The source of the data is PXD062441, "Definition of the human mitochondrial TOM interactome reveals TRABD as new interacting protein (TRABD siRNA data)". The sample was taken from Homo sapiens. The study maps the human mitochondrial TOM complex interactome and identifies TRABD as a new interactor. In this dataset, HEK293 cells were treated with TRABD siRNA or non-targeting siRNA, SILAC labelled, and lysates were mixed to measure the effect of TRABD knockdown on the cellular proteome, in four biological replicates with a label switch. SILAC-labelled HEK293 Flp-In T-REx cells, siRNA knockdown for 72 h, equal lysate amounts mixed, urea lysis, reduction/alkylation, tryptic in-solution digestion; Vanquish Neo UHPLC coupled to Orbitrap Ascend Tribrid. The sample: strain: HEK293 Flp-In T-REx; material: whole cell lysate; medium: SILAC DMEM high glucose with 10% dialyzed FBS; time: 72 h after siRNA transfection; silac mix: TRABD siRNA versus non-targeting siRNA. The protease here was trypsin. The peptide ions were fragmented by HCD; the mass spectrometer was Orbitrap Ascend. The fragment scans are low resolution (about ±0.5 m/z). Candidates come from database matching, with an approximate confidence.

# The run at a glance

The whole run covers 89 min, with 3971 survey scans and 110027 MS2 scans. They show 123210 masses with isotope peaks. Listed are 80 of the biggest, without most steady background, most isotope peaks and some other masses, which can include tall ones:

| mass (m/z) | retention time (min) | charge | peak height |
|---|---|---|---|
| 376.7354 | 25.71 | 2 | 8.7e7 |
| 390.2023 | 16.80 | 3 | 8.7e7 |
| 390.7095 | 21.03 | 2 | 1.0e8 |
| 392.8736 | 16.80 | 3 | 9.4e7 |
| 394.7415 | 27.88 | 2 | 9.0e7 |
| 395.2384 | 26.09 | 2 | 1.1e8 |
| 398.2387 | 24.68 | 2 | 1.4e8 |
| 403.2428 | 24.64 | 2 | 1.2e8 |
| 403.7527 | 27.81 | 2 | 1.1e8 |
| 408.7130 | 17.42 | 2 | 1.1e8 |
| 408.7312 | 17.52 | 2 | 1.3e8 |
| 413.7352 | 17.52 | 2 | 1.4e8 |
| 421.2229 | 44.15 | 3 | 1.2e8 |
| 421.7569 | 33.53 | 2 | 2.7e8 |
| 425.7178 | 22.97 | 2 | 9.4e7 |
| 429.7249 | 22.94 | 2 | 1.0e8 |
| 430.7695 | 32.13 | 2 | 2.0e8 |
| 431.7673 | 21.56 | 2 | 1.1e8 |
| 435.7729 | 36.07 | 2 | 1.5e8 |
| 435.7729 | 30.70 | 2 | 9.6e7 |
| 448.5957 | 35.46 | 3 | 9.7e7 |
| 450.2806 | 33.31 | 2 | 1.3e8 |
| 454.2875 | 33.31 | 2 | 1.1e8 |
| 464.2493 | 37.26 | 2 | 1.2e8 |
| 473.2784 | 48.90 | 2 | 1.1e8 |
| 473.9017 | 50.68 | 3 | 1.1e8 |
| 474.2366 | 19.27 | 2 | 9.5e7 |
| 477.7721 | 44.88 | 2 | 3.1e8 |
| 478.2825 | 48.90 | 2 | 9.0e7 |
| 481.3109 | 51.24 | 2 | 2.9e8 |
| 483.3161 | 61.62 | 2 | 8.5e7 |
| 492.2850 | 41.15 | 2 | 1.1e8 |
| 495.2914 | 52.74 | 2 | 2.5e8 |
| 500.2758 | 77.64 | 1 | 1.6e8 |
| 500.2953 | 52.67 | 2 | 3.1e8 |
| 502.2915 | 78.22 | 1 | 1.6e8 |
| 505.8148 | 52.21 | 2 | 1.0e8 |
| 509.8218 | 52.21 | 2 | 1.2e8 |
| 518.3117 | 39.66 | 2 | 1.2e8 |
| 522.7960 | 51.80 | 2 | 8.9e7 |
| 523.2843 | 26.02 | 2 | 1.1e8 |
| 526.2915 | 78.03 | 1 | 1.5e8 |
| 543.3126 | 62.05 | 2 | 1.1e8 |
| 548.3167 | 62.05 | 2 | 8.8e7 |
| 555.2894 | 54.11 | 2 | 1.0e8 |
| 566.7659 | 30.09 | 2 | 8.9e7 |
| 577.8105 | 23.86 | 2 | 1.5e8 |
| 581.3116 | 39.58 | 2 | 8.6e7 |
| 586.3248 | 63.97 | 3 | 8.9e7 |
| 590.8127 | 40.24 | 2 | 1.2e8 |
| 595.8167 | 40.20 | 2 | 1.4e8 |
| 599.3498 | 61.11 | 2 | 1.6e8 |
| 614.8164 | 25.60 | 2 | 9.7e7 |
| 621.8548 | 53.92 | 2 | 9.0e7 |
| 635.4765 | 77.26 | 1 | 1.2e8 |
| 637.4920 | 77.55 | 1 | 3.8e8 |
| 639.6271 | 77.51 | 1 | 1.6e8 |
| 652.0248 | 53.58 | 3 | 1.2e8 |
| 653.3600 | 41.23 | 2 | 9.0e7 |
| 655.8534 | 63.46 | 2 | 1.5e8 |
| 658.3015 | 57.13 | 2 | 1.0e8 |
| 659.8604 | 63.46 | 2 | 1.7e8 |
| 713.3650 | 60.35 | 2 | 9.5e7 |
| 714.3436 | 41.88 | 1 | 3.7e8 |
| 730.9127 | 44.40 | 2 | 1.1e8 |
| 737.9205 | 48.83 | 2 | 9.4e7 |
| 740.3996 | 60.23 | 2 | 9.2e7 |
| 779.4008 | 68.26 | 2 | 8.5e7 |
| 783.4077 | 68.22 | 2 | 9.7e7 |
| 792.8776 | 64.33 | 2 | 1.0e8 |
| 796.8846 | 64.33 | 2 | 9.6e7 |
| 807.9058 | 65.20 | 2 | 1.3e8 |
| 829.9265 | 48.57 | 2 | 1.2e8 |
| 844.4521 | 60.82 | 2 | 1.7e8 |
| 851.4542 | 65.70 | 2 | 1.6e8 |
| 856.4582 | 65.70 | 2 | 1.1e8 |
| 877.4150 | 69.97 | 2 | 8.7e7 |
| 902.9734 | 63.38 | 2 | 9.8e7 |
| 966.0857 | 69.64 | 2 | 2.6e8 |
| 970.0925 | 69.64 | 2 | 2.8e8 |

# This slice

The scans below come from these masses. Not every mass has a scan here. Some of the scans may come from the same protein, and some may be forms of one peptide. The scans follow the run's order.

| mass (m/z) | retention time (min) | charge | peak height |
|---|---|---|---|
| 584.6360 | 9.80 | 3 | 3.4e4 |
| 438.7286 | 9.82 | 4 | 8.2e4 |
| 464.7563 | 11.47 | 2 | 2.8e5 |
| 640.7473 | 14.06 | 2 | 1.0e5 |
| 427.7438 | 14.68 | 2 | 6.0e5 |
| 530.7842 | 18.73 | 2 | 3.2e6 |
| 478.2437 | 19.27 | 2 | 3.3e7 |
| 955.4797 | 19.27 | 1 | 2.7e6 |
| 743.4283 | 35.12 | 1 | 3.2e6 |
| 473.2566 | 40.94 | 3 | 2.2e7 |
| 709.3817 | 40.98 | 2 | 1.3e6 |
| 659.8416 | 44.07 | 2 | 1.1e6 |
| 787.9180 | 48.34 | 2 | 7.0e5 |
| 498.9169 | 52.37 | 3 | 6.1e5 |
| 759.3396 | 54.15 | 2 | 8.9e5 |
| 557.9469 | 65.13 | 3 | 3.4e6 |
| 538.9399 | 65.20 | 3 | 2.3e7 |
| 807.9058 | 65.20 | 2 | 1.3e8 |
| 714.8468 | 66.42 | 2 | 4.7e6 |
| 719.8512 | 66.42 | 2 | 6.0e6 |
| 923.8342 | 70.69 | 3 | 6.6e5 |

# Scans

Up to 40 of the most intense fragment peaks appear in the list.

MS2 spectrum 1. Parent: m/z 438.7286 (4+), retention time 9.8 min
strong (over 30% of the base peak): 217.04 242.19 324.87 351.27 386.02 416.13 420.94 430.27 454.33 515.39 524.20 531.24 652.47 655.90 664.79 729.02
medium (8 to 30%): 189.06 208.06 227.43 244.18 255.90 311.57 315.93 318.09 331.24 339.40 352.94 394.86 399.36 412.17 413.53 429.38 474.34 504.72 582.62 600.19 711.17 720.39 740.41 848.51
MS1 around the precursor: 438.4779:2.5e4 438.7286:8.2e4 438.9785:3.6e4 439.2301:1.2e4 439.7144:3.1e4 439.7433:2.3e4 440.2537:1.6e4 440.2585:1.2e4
Putative peptide: AK(+8)SEENTK(+8)EEK(+8)PDSK(+8) (prob. 99%)
Fragment assignments: b2 at 208.06 | y2 at 242.19 | y4 at 454.33 | y10++ at 600.19 | y11++ at 664.79 | y7 at 848.51

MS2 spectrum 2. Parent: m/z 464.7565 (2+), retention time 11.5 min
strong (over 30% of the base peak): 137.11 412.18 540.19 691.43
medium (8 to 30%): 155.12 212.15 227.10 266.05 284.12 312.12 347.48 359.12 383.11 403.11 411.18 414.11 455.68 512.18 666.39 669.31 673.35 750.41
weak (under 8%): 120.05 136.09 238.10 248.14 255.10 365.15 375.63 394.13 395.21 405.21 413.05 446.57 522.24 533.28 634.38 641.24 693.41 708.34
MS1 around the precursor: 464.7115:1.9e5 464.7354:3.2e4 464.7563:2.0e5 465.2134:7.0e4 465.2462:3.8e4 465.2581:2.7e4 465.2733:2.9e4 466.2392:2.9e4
Putative peptide: TK(+8)GTSSFGK(+8) (prob. 99%)
Fragment assignments: Imm-F at 120.05 | y1-H2O at 137.11 | y1 at 155.12 | y2 at 212.15 | b2 at 238.10 | y3 at 359.12 | y8++ at 414.11 | parent-H2O++ at 455.68 | y5 at 533.28 | y6 at 634.38 | y7-H2O at 673.35 | y7 at 691.43

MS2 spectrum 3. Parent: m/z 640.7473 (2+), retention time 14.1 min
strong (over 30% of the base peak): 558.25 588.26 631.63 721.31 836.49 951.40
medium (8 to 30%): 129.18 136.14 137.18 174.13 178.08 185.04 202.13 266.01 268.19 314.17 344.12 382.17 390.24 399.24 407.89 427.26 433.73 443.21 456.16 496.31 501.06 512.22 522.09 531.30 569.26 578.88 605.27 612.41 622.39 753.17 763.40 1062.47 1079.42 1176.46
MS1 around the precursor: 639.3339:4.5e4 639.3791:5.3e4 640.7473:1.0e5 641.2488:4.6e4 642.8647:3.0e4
Putative peptide: NSQDDYDEER(+10) (prob. 99%)
Fragment assignments: Imm-Y at 136.14 | a2 at 174.13 | b2-NH3 or y1 at 185.04 | b2 at 202.13 | y2 at 314.17 | b4-H2O at 427.26 | y3 at 443.21 | y4 at 558.25 | parent-H2O++ at 631.63 | y5 at 721.31 | y6 at 836.49 | y7 at 951.40 | y8-NH3 at 1062.47 | y8 at 1079.42

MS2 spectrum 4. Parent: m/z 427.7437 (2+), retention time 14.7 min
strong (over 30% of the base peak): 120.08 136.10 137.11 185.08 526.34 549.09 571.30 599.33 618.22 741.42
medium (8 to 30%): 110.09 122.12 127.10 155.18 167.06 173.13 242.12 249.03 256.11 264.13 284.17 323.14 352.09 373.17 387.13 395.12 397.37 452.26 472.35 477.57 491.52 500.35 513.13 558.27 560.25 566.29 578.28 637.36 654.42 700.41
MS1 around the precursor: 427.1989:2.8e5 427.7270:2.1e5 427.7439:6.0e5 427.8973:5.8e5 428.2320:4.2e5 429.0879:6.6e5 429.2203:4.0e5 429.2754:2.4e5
Putative peptide: ISQGNISK(+8) (prob. 99%)
Fragment assignments: y1-H2O at 137.11 | y1 at 155.18 | a2 at 173.13 | y2 at 242.12 | y4-NH3 at 452.26 | b5 at 500.35 | y5 at 526.34 | y6-NH3 at 637.36 | y6 at 654.42 | b7 at 700.41 | y7 at 741.42

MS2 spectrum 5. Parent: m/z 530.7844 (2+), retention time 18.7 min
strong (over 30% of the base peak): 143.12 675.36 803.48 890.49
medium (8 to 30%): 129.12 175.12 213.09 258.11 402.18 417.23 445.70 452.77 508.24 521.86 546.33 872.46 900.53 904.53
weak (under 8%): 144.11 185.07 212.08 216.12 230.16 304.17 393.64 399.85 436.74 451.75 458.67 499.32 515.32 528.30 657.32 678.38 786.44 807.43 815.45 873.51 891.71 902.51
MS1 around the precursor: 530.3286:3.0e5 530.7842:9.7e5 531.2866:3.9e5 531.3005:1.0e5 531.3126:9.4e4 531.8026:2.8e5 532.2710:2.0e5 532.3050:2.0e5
Putative peptide: (cam)-LSKEEIER (prob. 80%)
Fragment assignments: a1 at 143.12 | y1 at 175.12 | a2 at 230.16 | b2 at 258.11 | y2 at 304.17 | y6++ at 402.18 | y3 at 417.23 | y7-H2O++ at 436.74 | y7++ at 445.70 | b4 at 515.32 | parent-H2O++ at 521.86 | y4-H2O at 528.30 | y4 at 546.33 | y5-H2O at 657.32 | y5 at 675.36 | y6-NH3 at 786.44 | y6 at 803.48 | y7-H2O at 872.46 | y7 at 890.49

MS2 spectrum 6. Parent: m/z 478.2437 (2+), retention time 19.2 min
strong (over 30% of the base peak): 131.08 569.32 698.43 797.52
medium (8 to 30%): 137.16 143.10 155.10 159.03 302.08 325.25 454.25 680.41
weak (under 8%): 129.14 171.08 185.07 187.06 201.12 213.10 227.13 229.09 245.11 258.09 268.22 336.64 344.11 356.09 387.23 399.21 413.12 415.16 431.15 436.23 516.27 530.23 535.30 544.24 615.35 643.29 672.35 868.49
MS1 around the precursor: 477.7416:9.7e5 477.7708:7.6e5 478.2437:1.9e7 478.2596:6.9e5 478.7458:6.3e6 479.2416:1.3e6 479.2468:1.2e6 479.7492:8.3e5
Putative peptide: SAVEDEGLK(+8) (prob. 99%)
Fragment assignments: a2 at 131.08 | y1-H2O at 137.16 | y1 at 155.10 | b2 at 159.03 | b3 at 258.09 | y2 at 268.22 | y3 at 325.25 | b4 at 387.23 | y7++ at 399.21 | y4-H2O at 436.23 | y4 at 454.25 | y5 at 569.32 | y6-H2O at 680.41 | y6 at 698.43 | y7 at 797.52 | y8 at 868.49

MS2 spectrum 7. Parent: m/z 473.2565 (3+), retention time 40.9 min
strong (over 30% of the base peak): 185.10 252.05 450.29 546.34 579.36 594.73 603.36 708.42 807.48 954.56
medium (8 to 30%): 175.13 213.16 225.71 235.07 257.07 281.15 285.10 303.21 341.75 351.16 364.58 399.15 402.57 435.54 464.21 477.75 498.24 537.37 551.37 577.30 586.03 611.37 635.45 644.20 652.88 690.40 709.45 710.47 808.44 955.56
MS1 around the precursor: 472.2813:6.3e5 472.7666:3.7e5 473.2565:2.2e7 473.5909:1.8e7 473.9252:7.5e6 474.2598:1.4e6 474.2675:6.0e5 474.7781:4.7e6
Putative peptide: LVNHFVEEFKR (prob. 99%)
Fragment assignments: y1 at 175.13 | a2 at 185.10 | b2 at 213.16 | y3++ at 225.71 | y2 at 303.21 | y8+++ at 364.58 | y3 at 450.29 | b4 at 464.21 | y7++ at 477.75 | y8-H2O++ at 537.37 | y8++ at 546.34 | y4 at 579.36 | y9++ at 603.36 | b5 at 611.37 | y10++ at 652.88 | y5-H2O at 690.40 | y5 at 708.42 | y5 isotope at 709.45 | y6 at 807.48 | y6 isotope at 808.44 | y7 at 954.56 | y7 isotope at 955.56

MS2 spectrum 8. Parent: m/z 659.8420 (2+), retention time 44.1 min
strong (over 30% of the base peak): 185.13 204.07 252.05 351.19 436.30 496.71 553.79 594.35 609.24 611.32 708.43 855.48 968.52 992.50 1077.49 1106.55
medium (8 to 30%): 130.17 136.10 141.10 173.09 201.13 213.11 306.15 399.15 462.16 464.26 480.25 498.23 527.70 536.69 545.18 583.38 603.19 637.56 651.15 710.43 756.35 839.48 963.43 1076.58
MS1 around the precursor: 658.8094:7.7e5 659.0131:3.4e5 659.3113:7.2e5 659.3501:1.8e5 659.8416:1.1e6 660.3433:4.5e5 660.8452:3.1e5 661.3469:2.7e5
Putative peptide: not identified

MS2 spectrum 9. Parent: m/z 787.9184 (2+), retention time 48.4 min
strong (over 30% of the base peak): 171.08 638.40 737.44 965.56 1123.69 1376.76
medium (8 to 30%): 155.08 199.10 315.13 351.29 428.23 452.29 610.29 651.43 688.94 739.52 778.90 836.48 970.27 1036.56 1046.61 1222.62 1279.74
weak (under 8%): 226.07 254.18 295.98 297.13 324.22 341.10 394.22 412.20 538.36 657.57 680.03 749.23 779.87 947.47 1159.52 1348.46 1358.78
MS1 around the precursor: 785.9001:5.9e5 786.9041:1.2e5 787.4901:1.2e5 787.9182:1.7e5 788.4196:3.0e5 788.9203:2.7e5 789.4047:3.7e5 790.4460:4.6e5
Putative peptide: TPPGVSAPTEPLLC(cam)K(+8) (prob. 99%)
Fragment assignments: y1 at 155.08 | a2 at 171.08 | b2 at 199.10 | y2 at 315.13 | y3 at 428.23 | b5 at 452.29 | b7 at 610.29 | y5 at 638.40 | y13-H2O++ at 680.03 | y13++ at 688.94 | y14++ at 737.44 | parent-H2O++ at 778.90 | y8-H2O at 947.47 | y8 at 965.56 | y9 at 1036.56 | y10 at 1123.69 | y11 at 1222.62 | y12 at 1279.74 | y13-H2O at 1358.78 | y13 at 1376.76

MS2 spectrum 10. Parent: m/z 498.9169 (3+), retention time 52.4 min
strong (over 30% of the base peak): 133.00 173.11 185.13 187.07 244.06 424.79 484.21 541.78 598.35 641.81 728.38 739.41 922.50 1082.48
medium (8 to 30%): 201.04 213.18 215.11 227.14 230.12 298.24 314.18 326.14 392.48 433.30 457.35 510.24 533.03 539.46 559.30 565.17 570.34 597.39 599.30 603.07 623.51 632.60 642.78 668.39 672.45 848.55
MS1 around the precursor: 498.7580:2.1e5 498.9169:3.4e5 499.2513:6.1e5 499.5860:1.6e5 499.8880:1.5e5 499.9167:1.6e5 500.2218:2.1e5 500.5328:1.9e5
Putative peptide: VLSLC(cam)GHEDWIR(+10) (prob. 99%)
Fragment assignments: y1 at 185.13 | b2 at 213.18 | y2 at 298.24 | y6++ at 433.30 | y3 at 484.21 | y8++ at 541.78 | y9++ at 598.35 | y10++ at 641.81 | y5 at 728.38 | y7 at 922.50 | y8 at 1082.48

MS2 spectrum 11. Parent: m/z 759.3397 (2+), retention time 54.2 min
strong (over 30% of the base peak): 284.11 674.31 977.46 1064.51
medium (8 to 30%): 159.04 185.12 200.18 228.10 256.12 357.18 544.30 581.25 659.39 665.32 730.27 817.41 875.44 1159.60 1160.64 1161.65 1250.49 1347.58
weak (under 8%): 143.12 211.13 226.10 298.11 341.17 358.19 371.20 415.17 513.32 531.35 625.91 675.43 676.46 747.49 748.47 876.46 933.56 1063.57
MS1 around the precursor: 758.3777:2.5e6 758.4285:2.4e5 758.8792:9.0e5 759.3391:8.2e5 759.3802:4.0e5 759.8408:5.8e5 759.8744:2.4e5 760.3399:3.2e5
Putative peptide: GLPWSC(cam)SADEVMR(+10) (prob. 99%)
Fragment assignments: a2 at 143.12 | Imm-W at 159.04 | y1 at 185.12 | y2-H2O at 298.11 | y3 at 415.17 | a5 at 513.32 | y4 at 544.30 | y10++ at 625.91 | y5 at 659.39 | y11-H2O++ at 665.32 | y11++ at 674.31 | y6 at 730.27 | y7 at 817.41 | y8 at 977.46 | y9 at 1064.51 | y10 at 1250.49 | y11 at 1347.58

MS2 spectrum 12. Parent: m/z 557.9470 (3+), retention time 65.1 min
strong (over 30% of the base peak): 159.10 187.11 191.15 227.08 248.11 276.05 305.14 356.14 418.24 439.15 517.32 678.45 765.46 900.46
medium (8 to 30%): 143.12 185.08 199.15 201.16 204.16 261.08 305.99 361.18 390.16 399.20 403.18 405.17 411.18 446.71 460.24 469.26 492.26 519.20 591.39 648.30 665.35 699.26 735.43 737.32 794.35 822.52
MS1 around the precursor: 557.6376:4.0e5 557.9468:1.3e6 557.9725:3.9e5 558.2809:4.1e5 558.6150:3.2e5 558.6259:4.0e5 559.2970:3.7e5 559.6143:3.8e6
Putative peptide: (cam)-AFYPEEISSMVLTK (prob. 75%)
Fragment assignments: y2 at 248.11 | b2 at 276.05 | y3 at 361.18 | a3 at 411.18 | b3 at 439.15 | y4 at 460.24 | y5 at 591.39 | b5 at 665.35 | y6 at 678.45 | y12++ at 699.26 | y7 at 765.46 | b6 at 794.35

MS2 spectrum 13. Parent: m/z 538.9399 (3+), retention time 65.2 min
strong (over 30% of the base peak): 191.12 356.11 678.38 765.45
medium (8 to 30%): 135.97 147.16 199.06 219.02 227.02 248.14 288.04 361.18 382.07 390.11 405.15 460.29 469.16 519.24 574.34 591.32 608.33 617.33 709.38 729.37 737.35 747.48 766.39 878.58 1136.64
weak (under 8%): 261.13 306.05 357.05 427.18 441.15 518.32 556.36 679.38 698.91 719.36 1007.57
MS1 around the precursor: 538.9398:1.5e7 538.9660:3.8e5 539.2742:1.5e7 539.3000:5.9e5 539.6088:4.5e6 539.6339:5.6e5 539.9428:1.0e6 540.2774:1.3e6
Putative peptide: AFYPEEISSMVLTK (prob. 99%)
Fragment assignments: Imm-Y at 135.97 | y1 at 147.16 | a2 at 191.12 | b2 at 219.02 | y2 at 248.14 | y3 at 361.18 | b3 at 382.07 | y4 at 460.29 | b8++ at 469.16 | y5-NH3 at 574.34 | y5 at 591.32 | b5 or y11-H2O++ at 608.33 | y11++ at 617.33 | y6 at 678.38 | y6 isotope at 679.38 | y12++ at 698.91 | a6 at 709.38 | b6-H2O at 719.36 | b6 at 737.35 | y7 at 765.45 | y7 isotope at 766.39 | y8 at 878.58 | y9 at 1007.57 | y10 at 1136.64

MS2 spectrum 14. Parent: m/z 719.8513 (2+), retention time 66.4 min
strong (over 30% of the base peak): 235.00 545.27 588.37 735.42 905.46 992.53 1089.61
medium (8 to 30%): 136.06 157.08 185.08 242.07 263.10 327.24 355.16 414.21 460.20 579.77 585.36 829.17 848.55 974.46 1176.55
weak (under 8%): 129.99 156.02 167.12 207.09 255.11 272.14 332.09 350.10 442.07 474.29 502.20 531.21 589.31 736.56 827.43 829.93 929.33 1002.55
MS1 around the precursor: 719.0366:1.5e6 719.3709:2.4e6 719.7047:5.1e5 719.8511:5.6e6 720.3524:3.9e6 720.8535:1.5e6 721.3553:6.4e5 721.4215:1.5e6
Putative peptide: DFSPSGIFGAFQR(+10) (prob. 99%)
Fragment assignments: y1-H2O at 167.12 | y1 at 185.08 | a2 at 235.00 | b2 at 263.10 | b3-H2O at 332.09 | b3 at 350.10 | y3 at 460.20 | y4 at 531.21 | y10++ at 545.27 | y11-H2O++ at 579.77 | y5 at 588.37 | y5 isotope at 589.31 | y6 at 735.42 | y6 isotope at 736.56 | y7 at 848.55 | y8 at 905.46 | y9-H2O at 974.46 | y9 at 992.53 | y10 at 1089.61 | y11 at 1176.55

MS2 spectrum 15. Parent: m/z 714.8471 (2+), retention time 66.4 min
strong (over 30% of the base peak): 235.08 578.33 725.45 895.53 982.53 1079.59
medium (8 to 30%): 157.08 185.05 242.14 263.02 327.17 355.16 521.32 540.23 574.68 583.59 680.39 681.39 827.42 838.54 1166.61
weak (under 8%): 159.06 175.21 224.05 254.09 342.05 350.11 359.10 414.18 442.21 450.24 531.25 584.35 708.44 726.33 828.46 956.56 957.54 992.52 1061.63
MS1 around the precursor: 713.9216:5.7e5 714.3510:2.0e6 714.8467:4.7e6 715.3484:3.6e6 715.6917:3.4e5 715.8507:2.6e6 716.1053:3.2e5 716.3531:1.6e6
Compared with scan 14, the neutral mass is about 10.01 Da lighter. The peaks in common include scan 14's b2 and b3. Shifted by that mass: scan 14's y1 to 175.21, y3 to 450.24, y4 to 521.32, y5 to 578.33, y6 to 725.45.
Putative peptide: DFSPSGIFGAFQR (prob. 99%)
Fragment assignments: y1-H2O at 157.08 | y1 at 175.21 | a2 at 235.08 | b2 at 263.02 | b3 at 350.11 | y3 at 450.24 | y4 at 521.32 | y10++ at 540.23 | y5 at 578.33 | y6-NH3 at 708.44 | y6 at 725.45 | y6 isotope at 726.33 | y7 at 838.54 | y8 at 895.53 | y9 at 982.53 | y10-H2O at 1061.63 | y10 at 1079.59 | y11 at 1166.61

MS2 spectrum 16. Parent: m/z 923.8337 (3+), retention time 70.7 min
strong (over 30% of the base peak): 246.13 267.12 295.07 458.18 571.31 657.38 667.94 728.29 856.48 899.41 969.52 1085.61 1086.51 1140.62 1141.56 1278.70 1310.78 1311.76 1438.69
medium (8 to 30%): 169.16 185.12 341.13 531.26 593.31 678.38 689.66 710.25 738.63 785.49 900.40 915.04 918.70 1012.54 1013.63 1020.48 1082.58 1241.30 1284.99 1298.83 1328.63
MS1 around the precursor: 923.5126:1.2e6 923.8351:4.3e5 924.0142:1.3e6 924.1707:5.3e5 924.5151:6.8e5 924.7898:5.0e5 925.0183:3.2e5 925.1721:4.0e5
Putative peptide: ISASLQSQSPEHLLPVLIQAAQLC(cam)R(+10) (prob. 99%)
Fragment assignments: y1 at 185.12 | b4-H2O at 341.13 | y3 at 458.18 | y5 at 657.38 | b13++ or y18-NH3+++ at 689.66 | y6-H2O at 710.25 | y6 at 728.29 | y7 at 856.48 | y8 at 969.52 | b19-H2O++ at 1012.54 | y9 at 1082.58 | y19++ at 1085.61 | y11 at 1278.70 | y23++ or b24-NH3++ at 1284.99 | y24++ at 1328.63

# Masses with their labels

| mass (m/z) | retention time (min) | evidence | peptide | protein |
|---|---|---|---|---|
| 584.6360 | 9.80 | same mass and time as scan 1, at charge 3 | AK(+8)SEENTK(+8)EEK(+8)PDSK(+8) | ST13 (or a close relative) |
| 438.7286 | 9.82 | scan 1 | AK(+8)SEENTK(+8)EEK(+8)PDSK(+8) | ST13 (or a close relative) |
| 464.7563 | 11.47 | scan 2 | TK(+8)GTSSFGK(+8) | RPL37 |
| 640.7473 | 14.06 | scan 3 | NSQDDYDEER(+10) | SRP72 |
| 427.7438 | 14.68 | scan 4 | ISQGNISK(+8) | SRP72 |
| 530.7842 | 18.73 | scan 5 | (cam)-LSKEEIER (uncertain) | HSPA1A (or a close relative), if the peptide is right |
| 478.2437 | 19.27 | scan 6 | SAVEDEGLK(+8) | HSPA1A |
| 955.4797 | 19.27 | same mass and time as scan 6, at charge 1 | SAVEDEGLK(+8) | HSPA1A |
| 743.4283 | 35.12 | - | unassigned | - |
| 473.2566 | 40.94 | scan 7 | LVNHFVEEFKR | HSPA1A |
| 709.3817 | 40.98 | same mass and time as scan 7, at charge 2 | LVNHFVEEFKR | HSPA1A |
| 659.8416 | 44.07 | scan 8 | unassigned | - |
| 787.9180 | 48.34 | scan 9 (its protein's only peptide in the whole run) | TPPGVSAPTEPLLC(cam)K(+8) | RBMS1 (rests on one peptide) |
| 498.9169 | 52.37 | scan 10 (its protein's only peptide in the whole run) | VLSLC(cam)GHEDWIR(+10) | ELP2 (rests on one peptide) |
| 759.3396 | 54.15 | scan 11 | GLPWSC(cam)SADEVMR(+10) | HNRNPH2 |
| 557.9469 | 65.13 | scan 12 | (cam)-AFYPEEISSMVLTK (uncertain) | HSPA1A (or a close relative), if the peptide is right |
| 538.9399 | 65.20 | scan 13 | AFYPEEISSMVLTK | HSPA1A (or a close relative) |
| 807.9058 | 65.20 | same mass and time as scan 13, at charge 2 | AFYPEEISSMVLTK | HSPA1A (or a close relative) |
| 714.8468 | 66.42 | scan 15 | DFSPSGIFGAFQR | ATP5MF |
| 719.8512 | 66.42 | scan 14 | DFSPSGIFGAFQR(+10) | ATP5MF |
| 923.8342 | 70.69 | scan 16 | ISASLQSQSPEHLLPVLIQAAQLC(cam)R(+10) | SRP72 |

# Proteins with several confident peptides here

- Scans 3, 4 and 16: 3 peptides of Signal recognition particle subunit SRP72 (SRP72, O76094). These scans cover residues 138-147, 326-350 and 384-391 of its 671 residues.
- Scans 6, 7 and 13: 3 peptides of Heat shock 70 kDa protein 1A (HSPA1A, P0DMV8). These scans cover residues 113-126, 237-247 and 551-559 of its 641 residues. 1 of the peptides could also come from a close relative. Scans 5 and 12 may belong here too.